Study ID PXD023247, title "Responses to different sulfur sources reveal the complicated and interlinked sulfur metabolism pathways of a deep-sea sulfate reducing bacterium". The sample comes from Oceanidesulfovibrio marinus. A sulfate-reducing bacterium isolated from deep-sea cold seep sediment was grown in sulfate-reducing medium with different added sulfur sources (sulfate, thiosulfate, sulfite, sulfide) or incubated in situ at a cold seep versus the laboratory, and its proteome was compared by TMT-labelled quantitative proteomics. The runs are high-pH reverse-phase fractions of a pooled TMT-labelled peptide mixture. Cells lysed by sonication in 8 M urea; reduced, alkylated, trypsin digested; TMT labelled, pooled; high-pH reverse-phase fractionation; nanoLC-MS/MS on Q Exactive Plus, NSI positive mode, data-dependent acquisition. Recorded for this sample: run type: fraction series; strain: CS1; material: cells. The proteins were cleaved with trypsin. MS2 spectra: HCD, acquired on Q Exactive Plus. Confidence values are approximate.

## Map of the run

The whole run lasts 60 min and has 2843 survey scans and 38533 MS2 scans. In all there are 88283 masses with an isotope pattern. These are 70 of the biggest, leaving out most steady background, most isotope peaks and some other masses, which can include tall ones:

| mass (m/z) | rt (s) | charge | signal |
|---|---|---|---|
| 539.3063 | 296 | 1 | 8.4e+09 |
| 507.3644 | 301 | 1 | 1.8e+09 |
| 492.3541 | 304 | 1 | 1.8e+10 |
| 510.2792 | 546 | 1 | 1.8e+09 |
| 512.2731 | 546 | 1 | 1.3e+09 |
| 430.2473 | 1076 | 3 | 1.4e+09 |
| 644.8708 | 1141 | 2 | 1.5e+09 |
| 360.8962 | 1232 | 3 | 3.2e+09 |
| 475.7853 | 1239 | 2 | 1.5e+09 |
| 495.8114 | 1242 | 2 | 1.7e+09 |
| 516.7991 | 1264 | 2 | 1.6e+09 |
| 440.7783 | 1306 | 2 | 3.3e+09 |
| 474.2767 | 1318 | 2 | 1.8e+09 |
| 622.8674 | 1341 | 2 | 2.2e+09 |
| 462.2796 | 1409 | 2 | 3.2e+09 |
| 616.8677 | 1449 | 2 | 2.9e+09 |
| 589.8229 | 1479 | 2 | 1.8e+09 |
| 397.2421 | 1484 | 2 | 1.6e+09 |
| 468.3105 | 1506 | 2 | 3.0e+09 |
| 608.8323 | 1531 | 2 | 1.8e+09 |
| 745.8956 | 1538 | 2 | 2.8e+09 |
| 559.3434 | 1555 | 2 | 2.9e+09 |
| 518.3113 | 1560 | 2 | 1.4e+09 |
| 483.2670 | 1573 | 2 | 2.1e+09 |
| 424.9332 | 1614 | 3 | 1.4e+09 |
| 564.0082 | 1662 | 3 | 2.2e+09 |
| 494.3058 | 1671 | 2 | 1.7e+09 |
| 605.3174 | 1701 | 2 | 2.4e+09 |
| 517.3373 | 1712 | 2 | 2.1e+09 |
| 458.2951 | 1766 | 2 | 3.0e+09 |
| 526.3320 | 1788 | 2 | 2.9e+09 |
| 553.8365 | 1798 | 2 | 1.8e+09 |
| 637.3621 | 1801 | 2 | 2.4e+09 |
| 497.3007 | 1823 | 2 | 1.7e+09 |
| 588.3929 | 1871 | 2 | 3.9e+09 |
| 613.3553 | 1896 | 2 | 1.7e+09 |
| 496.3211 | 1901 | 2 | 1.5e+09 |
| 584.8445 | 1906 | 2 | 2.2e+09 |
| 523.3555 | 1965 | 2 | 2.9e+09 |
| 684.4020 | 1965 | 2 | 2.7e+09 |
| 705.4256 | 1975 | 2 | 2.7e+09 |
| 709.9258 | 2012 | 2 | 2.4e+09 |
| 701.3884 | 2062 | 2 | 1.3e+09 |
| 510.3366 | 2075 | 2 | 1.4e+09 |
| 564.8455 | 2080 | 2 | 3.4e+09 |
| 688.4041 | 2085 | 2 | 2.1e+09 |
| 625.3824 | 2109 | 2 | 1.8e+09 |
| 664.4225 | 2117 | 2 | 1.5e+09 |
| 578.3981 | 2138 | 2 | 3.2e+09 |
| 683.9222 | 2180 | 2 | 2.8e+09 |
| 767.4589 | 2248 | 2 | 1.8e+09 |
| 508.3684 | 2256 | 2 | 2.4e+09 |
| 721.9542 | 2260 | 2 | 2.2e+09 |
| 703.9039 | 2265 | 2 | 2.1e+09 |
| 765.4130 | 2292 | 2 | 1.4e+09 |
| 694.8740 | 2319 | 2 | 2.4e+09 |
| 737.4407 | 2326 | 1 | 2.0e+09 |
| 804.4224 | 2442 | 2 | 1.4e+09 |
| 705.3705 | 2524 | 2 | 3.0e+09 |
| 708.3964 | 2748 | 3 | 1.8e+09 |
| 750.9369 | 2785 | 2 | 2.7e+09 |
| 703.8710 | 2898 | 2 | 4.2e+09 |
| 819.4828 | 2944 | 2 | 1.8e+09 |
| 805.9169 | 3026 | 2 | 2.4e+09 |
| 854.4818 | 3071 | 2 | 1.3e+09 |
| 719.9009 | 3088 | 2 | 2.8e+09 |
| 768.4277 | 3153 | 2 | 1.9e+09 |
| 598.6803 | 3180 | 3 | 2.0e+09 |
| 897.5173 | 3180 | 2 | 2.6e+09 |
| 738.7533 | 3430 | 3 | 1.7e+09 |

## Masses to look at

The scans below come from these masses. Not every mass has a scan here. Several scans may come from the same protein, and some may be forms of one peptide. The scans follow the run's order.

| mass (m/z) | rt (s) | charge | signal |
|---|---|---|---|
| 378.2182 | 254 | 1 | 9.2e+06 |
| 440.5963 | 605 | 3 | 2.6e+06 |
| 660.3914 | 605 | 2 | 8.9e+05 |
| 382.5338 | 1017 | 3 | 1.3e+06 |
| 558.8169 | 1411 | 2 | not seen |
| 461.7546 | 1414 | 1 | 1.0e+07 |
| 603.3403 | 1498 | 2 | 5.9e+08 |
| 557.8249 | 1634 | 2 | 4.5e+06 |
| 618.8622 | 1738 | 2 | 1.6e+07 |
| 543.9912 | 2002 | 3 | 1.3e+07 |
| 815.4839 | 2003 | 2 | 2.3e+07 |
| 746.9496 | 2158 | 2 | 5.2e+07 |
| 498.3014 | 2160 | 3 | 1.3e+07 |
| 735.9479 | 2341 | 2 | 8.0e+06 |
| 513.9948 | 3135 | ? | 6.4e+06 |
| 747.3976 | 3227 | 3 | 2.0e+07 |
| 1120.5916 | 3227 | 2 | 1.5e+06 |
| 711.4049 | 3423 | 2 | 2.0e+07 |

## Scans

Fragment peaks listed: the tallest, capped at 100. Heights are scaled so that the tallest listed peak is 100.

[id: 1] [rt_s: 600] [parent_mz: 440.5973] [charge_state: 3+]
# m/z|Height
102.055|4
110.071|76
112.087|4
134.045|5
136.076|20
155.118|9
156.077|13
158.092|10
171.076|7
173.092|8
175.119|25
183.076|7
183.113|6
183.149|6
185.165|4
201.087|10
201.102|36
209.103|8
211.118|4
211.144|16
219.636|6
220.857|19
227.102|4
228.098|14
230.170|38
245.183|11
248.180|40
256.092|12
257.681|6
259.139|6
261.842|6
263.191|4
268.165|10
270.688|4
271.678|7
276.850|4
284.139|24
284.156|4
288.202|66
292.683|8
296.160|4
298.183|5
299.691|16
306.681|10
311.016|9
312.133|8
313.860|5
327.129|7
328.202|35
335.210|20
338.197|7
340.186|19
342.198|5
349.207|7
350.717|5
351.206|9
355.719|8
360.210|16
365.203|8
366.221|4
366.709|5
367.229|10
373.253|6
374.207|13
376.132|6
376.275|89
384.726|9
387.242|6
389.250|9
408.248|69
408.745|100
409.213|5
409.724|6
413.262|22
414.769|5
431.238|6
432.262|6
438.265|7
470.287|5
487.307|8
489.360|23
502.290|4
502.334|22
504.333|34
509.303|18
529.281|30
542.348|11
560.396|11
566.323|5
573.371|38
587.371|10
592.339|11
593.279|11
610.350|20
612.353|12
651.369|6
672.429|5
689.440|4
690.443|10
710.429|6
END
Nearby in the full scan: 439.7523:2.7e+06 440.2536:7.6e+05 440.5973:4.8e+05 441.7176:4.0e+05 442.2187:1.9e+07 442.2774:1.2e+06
Potential peptides:
- [TMT6plex]-HAATHALLTR, almost certain, 99%
Interpreted peaks: {"immonium H": 110.071, "immonium R-NH3": 112.087, "y1-NH3+": 158.092, "y1+": 175.119, "b2++": 219.636, "cleaved tag": 230.170, "y2-NH3+": 259.139, "y6++": 355.719, "b5-H2O++": 365.203, "b1+": 367.229, "b5++": 374.207, "y3+": 389.250, "b6++": 409.724, "b2+": 438.265, "y4+": 502.334, "b3+": 509.303, "y5+": 573.371, "b4-H2O+": 592.339, "b4+": 610.350, "y6+": 710.429}

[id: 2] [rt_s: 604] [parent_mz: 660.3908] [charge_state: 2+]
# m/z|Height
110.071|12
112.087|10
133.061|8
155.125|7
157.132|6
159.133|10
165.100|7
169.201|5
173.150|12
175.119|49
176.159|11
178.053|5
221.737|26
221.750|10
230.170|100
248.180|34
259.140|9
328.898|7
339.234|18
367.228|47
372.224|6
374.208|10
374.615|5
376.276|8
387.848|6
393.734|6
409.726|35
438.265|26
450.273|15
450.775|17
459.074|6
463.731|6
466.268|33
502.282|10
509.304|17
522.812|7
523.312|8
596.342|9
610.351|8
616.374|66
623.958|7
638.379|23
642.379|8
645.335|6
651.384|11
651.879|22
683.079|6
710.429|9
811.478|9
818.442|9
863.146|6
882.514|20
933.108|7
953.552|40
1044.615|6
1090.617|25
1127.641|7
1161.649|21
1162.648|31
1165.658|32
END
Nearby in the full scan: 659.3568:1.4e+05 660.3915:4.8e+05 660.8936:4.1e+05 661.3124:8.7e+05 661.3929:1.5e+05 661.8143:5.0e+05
Same neutral mass as scan 1, in a different charge state and at about the same time. The peaks in common include scan 1's b1+, b2+, b3+, b4+, b5++, b6++, y1+ and y6+.
Potential peptides:
- [TMT6plex]-HAATHALLTR, almost certain, 99%
Interpreted peaks: {"immonium H": 110.071, "immonium R-NH3": 112.087, "y1+": 175.119, "cleaved tag": 230.170, "y2-NH3+": 259.140, "a1+": 339.234, "b1+": 367.228, "y3-NH3+": 372.224, "b5++": 374.208, "b6++": 409.726, "b2+": 438.265, "b7++": 466.268, "b3+": 509.304, "b8++": 522.812, "b8++ M+1": 523.312, "b4+": 610.351, "parent-H2O++": 651.384, "parent-NH3++": 651.879, "y6+": 710.429, "y7+": 811.478, "b6+": 818.442, "y8+": 882.514, "y9+": 953.552, "b8+": 1044.615, "b9-H2O+": 1127.641}

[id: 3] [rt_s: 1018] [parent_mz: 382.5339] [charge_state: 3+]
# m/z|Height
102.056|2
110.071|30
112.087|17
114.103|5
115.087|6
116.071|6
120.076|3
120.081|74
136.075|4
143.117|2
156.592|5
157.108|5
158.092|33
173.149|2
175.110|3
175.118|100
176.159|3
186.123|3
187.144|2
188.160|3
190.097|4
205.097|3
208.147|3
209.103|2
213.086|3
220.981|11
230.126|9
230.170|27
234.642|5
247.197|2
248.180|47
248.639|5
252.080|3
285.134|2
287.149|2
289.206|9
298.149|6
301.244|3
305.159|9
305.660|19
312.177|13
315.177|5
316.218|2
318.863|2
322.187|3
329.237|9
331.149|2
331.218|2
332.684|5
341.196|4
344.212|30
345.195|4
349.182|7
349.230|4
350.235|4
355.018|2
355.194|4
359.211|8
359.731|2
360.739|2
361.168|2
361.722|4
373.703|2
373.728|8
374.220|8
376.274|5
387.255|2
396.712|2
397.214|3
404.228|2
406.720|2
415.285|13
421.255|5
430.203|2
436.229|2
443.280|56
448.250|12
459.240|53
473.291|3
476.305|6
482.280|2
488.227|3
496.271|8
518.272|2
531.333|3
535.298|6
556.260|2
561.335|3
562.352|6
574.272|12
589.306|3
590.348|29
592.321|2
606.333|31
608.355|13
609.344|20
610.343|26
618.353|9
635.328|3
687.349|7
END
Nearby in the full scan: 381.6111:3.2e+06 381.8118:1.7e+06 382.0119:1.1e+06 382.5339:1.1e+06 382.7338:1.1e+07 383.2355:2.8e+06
Potential peptides:
- [TMT6plex]-NDLDFHR, almost certain, 99%
Interpreted peaks: {"immonium H": 110.071, "immonium R-NH3": 112.087, "immonium F": 120.081, "y2++": 156.592, "y1-H2O+": 157.108, "y1-NH3+": 158.092, "y1+": 175.118, "y3++": 230.126, "cleaved tag": 230.170, "y2+": 312.177, "a1+": 316.218, "b1+": 344.212, "b2+": 459.240, "y4-H2O+": 556.260, "y4+": 574.272, "b4+": 687.349}

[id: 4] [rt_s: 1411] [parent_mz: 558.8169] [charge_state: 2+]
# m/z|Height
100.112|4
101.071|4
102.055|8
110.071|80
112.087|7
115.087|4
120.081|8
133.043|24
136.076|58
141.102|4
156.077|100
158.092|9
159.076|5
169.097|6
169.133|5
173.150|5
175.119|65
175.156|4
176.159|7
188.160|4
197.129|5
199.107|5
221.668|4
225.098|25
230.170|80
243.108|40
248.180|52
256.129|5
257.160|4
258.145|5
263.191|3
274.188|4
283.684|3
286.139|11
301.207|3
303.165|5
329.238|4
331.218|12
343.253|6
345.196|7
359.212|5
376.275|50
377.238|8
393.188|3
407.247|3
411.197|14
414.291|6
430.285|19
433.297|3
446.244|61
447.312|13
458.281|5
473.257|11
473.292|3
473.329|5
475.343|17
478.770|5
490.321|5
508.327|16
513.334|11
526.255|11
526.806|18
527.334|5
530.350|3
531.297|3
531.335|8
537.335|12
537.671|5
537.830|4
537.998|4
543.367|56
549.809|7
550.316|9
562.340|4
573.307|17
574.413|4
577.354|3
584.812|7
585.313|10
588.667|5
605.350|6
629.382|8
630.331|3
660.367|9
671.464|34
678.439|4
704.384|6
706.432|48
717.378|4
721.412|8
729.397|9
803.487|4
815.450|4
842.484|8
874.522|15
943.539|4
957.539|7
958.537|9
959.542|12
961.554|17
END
Potential peptides:
- [TMT6plex]-TVIYPASH, almost certain, 99%
Interpreted peaks: {"immonium H": 110.071, "immonium Y": 136.076, "y1+": 156.077, "y2-H2O+": 225.098, "cleaved tag": 230.170, "y2+": 243.108, "PAS internal": 256.129, "b1+": 331.218, "y4-H2O+": 393.188, "y4+": 411.197, "b2+": 430.285, "b3+": 543.367, "parent-H2O++": 549.809, "parent-H2O++ M+1": 550.316, "a4+": 678.439, "b4+": 706.432, "b5+": 803.487, "b6+": 874.522, "b7-H2O+": 943.539, "b7+": 961.554}

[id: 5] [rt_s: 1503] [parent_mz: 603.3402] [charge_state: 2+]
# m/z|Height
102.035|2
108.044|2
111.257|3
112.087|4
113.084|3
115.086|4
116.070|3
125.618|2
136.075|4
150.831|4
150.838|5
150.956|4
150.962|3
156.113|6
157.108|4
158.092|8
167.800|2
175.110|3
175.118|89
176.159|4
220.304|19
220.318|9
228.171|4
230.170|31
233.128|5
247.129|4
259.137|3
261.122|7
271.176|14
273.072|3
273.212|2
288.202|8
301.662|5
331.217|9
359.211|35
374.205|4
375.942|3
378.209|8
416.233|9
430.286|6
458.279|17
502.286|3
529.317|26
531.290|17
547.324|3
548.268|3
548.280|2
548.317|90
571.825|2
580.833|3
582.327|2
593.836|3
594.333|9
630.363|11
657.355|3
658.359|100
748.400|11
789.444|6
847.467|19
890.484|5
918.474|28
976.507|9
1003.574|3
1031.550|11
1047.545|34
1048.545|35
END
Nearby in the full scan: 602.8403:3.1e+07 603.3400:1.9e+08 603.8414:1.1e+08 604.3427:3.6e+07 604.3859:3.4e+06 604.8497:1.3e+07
Potential peptides:
- [TMT6plex]-EVAEPYIR, almost certain, 98%
Interpreted peaks: {"immonium R-NH3": 112.087, "immonium Y": 136.075, "y1-H2O+": 157.108, "y1-NH3+": 158.092, "y1+": 175.118, "cleaved tag": 230.170, "PY-CO internal": 233.128, "PY internal": 261.122, "y2-NH3+": 271.176, "y2+": 288.202, "a1+": 331.217, "b1+": 359.211, "PYI internal": 374.205, "a2+": 430.286, "b2+": 458.279, "b3+": 529.317, "y4-NH3+": 531.290, "y4+": 548.317, "parent-H2O++": 594.333, "a4+": 630.363, "b4+": 658.359, "y6+": 748.400, "y7+": 847.467, "a6+": 890.484, "b6+": 918.474, "b7+": 1031.550}

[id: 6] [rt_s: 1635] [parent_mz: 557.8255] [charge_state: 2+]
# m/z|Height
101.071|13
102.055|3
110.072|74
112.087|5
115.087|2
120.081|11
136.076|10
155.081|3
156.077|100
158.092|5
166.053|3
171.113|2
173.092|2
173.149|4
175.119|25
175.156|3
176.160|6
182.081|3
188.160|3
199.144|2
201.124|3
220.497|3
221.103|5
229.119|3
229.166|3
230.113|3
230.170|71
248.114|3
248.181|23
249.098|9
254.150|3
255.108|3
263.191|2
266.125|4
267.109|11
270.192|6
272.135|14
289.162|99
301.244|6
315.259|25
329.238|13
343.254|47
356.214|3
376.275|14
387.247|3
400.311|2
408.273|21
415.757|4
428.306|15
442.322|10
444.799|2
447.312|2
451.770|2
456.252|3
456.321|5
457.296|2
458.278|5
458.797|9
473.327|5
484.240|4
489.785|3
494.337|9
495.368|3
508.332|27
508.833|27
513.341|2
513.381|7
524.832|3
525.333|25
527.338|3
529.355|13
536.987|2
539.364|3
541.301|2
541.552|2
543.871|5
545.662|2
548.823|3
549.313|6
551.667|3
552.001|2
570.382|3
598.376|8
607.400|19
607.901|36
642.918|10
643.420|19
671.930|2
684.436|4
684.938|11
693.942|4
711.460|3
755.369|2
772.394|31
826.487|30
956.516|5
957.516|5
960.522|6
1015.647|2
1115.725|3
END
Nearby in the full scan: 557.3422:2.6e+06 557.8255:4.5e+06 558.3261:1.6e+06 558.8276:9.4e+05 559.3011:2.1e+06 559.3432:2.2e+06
Potential peptides:
- [TMT6plex]-LPSALDNR, almost certain, 98%
Interpreted peaks: {"immonium R-NH3": 112.087, "y1-NH3+": 158.092, "y1+": 175.119, "cleaved tag": 230.170, "y2-NH3+": 272.135, "y2+": 289.162, "a1+": 315.259, "b1+": 343.254, "PSALD internal": 484.240, "b3+": 527.338, "parent-H2O++": 548.823, "parent-NH3++": 549.313, "a4+": 570.382, "b4+": 598.376, "b5+": 711.460, "y7-NH3+": 755.369, "y7+": 772.394, "b6+": 826.487}

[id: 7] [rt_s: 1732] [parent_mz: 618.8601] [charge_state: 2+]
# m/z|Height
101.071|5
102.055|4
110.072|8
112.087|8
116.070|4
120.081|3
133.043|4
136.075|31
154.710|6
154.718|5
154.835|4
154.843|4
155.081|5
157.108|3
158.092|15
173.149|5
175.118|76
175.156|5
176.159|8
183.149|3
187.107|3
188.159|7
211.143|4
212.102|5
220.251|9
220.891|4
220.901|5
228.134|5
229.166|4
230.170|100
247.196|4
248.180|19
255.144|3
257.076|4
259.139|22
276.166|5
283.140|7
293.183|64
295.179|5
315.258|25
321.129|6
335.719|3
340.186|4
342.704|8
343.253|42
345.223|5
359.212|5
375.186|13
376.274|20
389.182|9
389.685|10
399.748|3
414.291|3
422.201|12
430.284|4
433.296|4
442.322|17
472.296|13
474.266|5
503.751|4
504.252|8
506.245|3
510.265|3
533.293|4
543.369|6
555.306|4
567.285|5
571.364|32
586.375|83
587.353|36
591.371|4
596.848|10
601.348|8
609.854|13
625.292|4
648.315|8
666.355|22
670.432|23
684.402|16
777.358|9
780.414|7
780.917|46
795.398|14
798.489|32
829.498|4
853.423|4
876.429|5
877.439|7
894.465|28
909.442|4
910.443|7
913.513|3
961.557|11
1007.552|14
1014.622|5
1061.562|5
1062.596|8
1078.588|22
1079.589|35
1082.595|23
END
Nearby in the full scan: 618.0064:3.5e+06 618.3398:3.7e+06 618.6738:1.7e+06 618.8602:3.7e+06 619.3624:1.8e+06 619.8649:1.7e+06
Potential peptides:
- [TMT6plex]-LVEVQYTR, almost certain, 99%
Interpreted peaks: {"immonium Q": 101.071, "immonium E": 102.055, "immonium R-NH3": 112.087, "immonium Y": 136.075, "y1-H2O+": 157.108, "y1-NH3+": 158.092, "y1+": 175.118, "cleaved tag": 230.170, "y2-NH3+": 259.139, "y2+": 276.166, "a1+": 315.258, "b1+": 343.253, "y6-NH3++": 389.685, "y3-NH3+": 422.201, "b2+": 442.322, "a3+": 543.369, "y4+": 567.285, "b3+": 571.364, "parent-H2O++": 609.854, "y5+": 666.355, "b4+": 670.432, "y6+": 795.398, "b5+": 798.489, "y7-NH3+": 877.439, "y7+": 894.465, "b6+": 961.557, "b7+": 1062.596}

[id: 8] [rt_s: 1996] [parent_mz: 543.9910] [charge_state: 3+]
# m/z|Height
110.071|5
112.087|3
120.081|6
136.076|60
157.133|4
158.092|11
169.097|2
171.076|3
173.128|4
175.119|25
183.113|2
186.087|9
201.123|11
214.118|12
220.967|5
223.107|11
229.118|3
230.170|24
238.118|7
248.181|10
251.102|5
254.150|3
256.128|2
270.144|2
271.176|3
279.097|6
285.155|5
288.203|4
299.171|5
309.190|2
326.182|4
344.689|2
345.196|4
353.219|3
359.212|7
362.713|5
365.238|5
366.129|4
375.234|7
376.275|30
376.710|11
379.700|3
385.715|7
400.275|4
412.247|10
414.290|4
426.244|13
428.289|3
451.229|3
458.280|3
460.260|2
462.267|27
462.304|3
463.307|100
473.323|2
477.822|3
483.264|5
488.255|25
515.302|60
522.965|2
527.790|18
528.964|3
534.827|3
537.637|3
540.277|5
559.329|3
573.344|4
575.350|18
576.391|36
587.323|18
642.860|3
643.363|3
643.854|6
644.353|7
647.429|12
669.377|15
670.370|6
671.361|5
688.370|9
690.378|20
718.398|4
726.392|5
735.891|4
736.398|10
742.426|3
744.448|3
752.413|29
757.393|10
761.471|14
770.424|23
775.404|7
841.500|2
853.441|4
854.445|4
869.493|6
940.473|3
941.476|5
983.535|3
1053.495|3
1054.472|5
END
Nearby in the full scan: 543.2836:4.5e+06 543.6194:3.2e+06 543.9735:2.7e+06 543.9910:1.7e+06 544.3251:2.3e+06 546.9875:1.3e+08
Potential peptides:
- [TMT6plex]-GIDPGTVNAISK[TMT6plex], almost certain, 99%
Interpreted peaks: {"cleaved tag": 230.170, "PGT-H2O internal": 238.118, "PGT internal": 256.128, "VNA internal": 285.155, "NAI internal": 299.171, "y1+": 376.275, "b2+": 400.275, "y2+": 463.307, "b3+": 515.302, "PGTVNA internal": 540.277, "y3+": 576.391, "y4+": 647.429, "b5+": 669.377, "a6+": 742.426, "y5-NH3+": 744.448, "b6-H2O+": 752.413, "y5+": 761.471, "b6+": 770.424, "a7+": 841.500, "b7+": 869.493, "b8+": 983.535}

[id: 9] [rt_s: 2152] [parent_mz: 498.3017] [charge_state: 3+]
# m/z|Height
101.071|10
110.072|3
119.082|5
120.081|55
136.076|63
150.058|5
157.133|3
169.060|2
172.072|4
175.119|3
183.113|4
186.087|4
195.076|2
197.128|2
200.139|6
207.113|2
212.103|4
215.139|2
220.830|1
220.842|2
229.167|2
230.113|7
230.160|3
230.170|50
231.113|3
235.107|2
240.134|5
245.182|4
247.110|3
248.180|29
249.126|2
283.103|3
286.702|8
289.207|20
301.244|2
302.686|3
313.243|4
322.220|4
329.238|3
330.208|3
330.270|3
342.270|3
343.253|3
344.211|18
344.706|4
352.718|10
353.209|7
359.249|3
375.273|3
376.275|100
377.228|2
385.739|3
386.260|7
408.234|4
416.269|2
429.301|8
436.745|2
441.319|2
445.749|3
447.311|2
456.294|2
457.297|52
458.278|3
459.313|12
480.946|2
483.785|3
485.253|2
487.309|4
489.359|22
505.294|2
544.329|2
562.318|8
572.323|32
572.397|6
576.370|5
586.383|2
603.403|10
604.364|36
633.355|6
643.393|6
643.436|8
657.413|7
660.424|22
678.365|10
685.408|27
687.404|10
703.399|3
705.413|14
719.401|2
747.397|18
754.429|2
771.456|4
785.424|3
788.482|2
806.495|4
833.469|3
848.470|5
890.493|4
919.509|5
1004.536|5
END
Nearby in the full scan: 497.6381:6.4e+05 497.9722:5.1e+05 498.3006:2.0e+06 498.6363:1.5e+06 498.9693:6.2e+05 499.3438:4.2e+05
Potential peptides:
- [TMT6plex]-NLFTQGNIK[TMT6plex], almost certain, 99%
Interpreted peaks: {"immonium Q": 101.071, "immonium F": 120.081, "GN internal": 172.072, "QG internal": 186.087, "TQ-H2O internal": 212.103, "TQ internal": 230.113, "cleaved tag": 230.170, "y2++": 245.182, "b1+": 344.211, "y1-NH3+": 359.249, "y1+": 376.275, "a2+": 429.301, "b2+": 457.297, "y2+": 489.359, "a3+": 576.370, "y3+": 603.403, "b3+": 604.364, "y4-NH3+": 643.393, "y4+": 660.424, "b4-H2O+": 687.404, "b4+": 705.413, "y5-NH3+": 771.456, "y5+": 788.482, "b5+": 833.469, "b6+": 890.493, "b7+": 1004.536}

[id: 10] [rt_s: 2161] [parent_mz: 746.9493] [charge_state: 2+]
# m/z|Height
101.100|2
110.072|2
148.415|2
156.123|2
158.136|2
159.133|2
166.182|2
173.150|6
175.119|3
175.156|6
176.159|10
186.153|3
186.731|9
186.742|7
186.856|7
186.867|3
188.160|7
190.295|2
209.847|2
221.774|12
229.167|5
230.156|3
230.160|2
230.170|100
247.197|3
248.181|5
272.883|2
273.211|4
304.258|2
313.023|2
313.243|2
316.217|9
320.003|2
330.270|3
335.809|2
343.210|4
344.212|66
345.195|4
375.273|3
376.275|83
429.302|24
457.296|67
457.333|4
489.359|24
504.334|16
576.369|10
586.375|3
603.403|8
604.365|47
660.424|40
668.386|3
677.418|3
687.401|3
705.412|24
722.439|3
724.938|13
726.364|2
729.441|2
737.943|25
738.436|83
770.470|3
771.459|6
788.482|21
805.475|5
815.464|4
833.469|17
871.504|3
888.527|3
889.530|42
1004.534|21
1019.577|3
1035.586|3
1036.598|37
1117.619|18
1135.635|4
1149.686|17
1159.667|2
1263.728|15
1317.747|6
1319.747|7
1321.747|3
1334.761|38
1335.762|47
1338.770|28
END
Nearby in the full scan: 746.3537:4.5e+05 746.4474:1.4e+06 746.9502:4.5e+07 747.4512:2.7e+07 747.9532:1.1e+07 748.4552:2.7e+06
The same neutral mass as scan 9, in a different charge state and at about the same time. Shared peaks include scan 9's b4+, b5+, b7+, y1+, y2+, y3+, y4+ and y5+.
Potential peptides:
- [TMT6plex]-NLFTQGNIK[TMT6plex], almost certain, 99%
Interpreted peaks: {"cleaved tag": 230.170, "a1+": 316.217, "b1+": 344.212, "y1+": 376.275, "a2+": 429.302, "b2+": 457.296, "y2+": 489.359, "a3+": 576.369, "y3-NH3+": 586.375, "y3+": 603.403, "b3+": 604.365, "y4+": 660.424, "a4+": 677.418, "b4-H2O+": 687.401, "b4+": 705.412, "parent-H2O++": 737.943, "parent-NH3++": 738.436, "y5-NH3+": 771.459, "y5+": 788.482, "a5+": 805.475, "b5-H2O+": 815.464, "b5+": 833.469, "y6+": 889.530, "b7+": 1004.534, "y7-NH3+": 1019.577, "y7+": 1036.598, "b8+": 1117.619, "y8+": 1149.686}

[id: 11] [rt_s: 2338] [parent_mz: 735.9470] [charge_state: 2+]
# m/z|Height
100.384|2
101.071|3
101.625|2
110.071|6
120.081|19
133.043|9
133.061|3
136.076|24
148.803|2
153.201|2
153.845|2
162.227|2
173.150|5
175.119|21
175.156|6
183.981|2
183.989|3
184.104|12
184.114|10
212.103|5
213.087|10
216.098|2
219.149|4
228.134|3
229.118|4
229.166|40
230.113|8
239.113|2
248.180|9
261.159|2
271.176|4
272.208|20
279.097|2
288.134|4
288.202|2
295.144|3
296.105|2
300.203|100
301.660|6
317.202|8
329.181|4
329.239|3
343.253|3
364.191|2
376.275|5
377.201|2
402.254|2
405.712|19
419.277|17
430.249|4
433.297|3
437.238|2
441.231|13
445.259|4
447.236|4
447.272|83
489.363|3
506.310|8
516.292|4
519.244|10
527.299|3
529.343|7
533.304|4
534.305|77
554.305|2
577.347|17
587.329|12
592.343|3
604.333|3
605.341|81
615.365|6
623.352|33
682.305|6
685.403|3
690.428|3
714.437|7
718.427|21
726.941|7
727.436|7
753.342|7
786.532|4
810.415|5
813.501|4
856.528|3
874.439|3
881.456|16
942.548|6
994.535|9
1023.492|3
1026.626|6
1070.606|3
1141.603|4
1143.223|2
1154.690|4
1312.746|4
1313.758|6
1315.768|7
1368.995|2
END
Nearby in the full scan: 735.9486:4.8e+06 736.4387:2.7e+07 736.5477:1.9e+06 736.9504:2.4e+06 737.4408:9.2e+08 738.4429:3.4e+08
Potential peptides:
- [TMT6plex]-SQGIVVEQIIR, highly likely, 90%
Interpreted peaks: {"immonium Q": 101.071, "y1+": 175.119, "y2-NH3+": 271.176, "y2+": 288.202, "b1+": 317.202, "b2+": 445.259, "y4+": 529.343, "b4+": 615.365, "b5+": 714.437, "parent-H2O++": 726.941, "parent-NH3++": 727.436, "b6+": 813.501, "y7+": 856.528, "b7+": 942.548, "y9+": 1026.626, "b8+": 1070.606, "y10+": 1154.690}

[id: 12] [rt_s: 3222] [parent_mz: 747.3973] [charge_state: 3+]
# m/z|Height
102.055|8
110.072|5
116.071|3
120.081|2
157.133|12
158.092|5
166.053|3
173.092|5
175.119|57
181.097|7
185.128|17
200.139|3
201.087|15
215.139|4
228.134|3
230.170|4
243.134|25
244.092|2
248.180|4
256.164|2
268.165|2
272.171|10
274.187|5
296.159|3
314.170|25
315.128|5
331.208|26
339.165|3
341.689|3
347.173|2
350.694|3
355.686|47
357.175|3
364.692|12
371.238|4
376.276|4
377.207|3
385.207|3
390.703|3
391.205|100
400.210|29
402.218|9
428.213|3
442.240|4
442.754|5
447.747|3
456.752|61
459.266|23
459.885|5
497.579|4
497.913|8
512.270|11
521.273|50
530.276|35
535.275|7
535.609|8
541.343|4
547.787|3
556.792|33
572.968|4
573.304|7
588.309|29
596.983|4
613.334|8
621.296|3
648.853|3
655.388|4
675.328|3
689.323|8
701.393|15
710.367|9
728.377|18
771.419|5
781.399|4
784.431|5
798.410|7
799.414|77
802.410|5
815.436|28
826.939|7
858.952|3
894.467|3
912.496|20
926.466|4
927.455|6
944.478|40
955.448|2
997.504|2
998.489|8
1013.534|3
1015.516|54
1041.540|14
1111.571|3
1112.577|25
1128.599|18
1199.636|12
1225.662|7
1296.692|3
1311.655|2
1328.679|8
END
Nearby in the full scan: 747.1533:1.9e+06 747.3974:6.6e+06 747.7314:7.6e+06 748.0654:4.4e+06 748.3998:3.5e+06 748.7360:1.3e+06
Potential peptides:
- [TMT6plex]-GDQPTAIEALAENLEQGVR, almost certain, 99%
Interpreted peaks: {"immonium E": 102.055, "AI-CO internal": 157.133, "y1-NH3+": 158.092, "TA internal": 173.092, "y1+": 175.119, "AI internal": 185.128, "NL-CO internal": 200.139, "EA internal": 201.087, "IE-CO internal": 215.139, "NL internal": 228.134, "cleaved tag": 230.170, "IE internal": 243.134, "DQ internal": 244.092, "ALA internal": 256.164, "y2+": 274.187, "AIE-H2O internal": 296.159, "AIE internal": 314.170, "AEN internal": 315.128, "y3+": 331.208, "ENL-H2O internal": 339.165, "ENL internal": 357.175, "AIEA internal": 385.207, "b2+": 402.218, "LAEN internal": 428.213, "y4-NH3+": 442.240, "y4+": 459.266, "b3-H2O+": 512.270, "b3+": 530.276, "y5+": 588.309, "y6+": 701.393, "b5-H2O+": 710.367, "b5+": 728.377, "a6+": 771.419, "b6-H2O+": 781.399, "y7-NH3+": 798.410, "b6+": 799.414, "y7+": 815.436, "b7+": 912.496, "y8-H2O+": 926.466, "y8-NH3+": 927.455, "y8+": 944.478, "y9-H2O+": 997.504, "y9-NH3+": 998.489, "y9+": 1015.516, "b8+": 1041.540, "y10-NH3+": 1111.571, "b9+": 1112.577, "y10+": 1128.599, "y11+": 1199.636, "b10+": 1225.662, "b11+": 1296.692, "y12-NH3+": 1311.655, "y12+": 1328.679}

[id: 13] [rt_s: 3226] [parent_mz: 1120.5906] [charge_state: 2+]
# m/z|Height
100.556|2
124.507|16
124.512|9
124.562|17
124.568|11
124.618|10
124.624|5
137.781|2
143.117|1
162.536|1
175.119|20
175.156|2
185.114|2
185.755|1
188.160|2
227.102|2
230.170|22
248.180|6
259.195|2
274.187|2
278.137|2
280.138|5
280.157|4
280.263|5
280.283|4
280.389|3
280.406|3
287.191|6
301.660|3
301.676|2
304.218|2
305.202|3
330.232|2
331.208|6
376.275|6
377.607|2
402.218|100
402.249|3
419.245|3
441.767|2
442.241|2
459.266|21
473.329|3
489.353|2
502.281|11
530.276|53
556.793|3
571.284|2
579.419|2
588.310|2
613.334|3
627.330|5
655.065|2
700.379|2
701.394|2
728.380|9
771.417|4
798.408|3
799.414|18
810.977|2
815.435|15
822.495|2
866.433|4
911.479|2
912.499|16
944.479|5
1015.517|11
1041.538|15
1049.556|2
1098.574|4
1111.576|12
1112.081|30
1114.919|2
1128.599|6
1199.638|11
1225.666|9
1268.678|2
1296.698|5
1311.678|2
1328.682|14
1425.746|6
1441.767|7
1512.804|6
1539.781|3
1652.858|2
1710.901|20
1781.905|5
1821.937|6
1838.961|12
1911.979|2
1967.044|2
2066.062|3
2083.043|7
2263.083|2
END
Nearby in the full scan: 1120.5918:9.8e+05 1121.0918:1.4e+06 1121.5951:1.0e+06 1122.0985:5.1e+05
Same neutral mass as scan 12, in a different charge state and at about the same time. The peaks in common include scan 12's y5+, y6+, y7+, y8+, y9+, y10+, y11+ and y12+.
Potential peptides:
- [TMT6plex]-GDQPTAIEALAENLEQGVR, almost certain, 99%
Interpreted peaks: {"y1+": 175.119, "cleaved tag": 230.170, "a1+": 259.195, "y2+": 274.187, "b1+": 287.191, "y3+": 331.208, "b2+": 402.218, "y4-NH3+": 442.241, "y4+": 459.266, "a3+": 502.281, "b3+": 530.276, "y5-NH3+": 571.284, "y5+": 588.310, "b4+": 627.330, "a5+": 700.379, "y6+": 701.394, "b5+": 728.380, "a6+": 771.417, "y7-NH3+": 798.408, "b6+": 799.414, "y7+": 815.435, "y17-NH3++": 911.479, "b7+": 912.499, "y8+": 944.479, "y9+": 1015.517, "b8+": 1041.538, "parent-H2O++": 1111.576, "parent-NH3++": 1112.081, "y10+": 1128.599, "y11+": 1199.638, "b10+": 1225.666, "b11+": 1296.698, "y12+": 1328.682, "b12+": 1425.746, "y13+": 1441.767, "y14+": 1512.804, "b13+": 1539.781, "b14+": 1652.858, "y16+": 1710.901, "b15+": 1781.905, "y17-NH3+": 1821.937, "y17+": 1838.961, "b18+": 2066.062}

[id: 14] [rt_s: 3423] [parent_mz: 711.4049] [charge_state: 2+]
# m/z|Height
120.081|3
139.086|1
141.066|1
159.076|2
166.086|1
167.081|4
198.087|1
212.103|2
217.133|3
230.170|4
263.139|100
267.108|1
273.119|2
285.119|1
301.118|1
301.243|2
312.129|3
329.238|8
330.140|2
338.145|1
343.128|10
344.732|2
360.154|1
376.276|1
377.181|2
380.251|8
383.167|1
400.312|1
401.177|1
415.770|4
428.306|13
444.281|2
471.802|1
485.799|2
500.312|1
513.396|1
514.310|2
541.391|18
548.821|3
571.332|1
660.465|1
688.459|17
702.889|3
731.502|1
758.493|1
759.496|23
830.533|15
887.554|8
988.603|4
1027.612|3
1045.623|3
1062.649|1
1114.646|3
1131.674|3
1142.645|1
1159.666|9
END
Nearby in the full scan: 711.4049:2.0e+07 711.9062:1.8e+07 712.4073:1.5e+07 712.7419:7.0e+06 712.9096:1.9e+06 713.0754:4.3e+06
Potential peptides:
- [TMT6plex]-VVIFAAGTGNPF, almost certain, 99%
Interpreted peaks: {"immonium F": 120.081, "GT-H2O internal": 141.066, "GT internal": 159.076, "y1+": 166.086, "NP internal": 212.103, "cleaved tag": 230.170, "y2+": 263.139, "TGN internal": 273.119, "a1+": 301.243, "b1+": 329.238, "GTGN internal": 330.140, "y3-NH3+": 360.154, "y3+": 377.181, "a2+": 400.312, "b2+": 428.306, "a3+": 513.396, "b3+": 541.391, "a4+": 660.465, "b4+": 688.459, "parent-NH3++": 702.889, "a5+": 731.502, "b5+": 759.496, "b6+": 830.533, "b7+": 887.554, "b8+": 988.603, "b9-H2O+": 1027.612, "b9+": 1045.623, "a10+": 1131.674, "b10-NH3+": 1142.645, "b10+": 1159.666}

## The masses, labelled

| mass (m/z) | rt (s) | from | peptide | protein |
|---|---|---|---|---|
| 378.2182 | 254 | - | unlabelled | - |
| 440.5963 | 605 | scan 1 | [TMT6plex]-HAATHALLTR | uvrB |
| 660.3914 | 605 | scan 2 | [TMT6plex]-HAATHALLTR | uvrB |
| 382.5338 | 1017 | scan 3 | [TMT6plex]-NDLDFHR | uvrB |
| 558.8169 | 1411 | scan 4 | [TMT6plex]-TVIYPASH | uvrB |
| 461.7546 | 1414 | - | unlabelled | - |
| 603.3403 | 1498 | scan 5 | [TMT6plex]-EVAEPYIR | pyrH |
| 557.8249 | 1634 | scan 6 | [TMT6plex]-LPSALDNR | uvrB |
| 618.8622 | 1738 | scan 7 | [TMT6plex]-LVEVQYTR | uvrB |
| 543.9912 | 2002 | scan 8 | [TMT6plex]-GIDPGTVNAISK[TMT6plex] | pyrH |
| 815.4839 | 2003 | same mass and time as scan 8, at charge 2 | [TMT6plex]-GIDPGTVNAISK[TMT6plex] | pyrH |
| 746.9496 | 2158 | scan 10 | [TMT6plex]-NLFTQGNIK[TMT6plex] | pyrH |
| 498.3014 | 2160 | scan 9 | [TMT6plex]-NLFTQGNIK[TMT6plex] | pyrH |
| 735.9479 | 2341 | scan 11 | [TMT6plex]-SQGIVVEQIIR | uvrB |
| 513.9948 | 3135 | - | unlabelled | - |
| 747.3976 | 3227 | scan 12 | [TMT6plex]-GDQPTAIEALAENLEQGVR | uvrB |
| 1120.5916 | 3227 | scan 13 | [TMT6plex]-GDQPTAIEALAENLEQGVR | uvrB |
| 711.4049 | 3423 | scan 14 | [TMT6plex]-VVIFAAGTGNPF | pyrH |

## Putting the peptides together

- Scans 1, 2, 3, 4, 6, 7, 11, 12 and 13: 7 peptides of UvrABC system protein B (uvrB, A0A6P1ZIX3). These scans cover residues 15-33, 124-133, 176-190, 241-248, 368-375 and 404-414 of its 675 residues.
- Scans 5, 8, 9, 10 and 14: 4 peptides of Uridylate kinase (pyrH, A0ABX6NEZ3). These scans cover residues 25-36, 109-116, 128-139 and 216-224 of its 239 residues.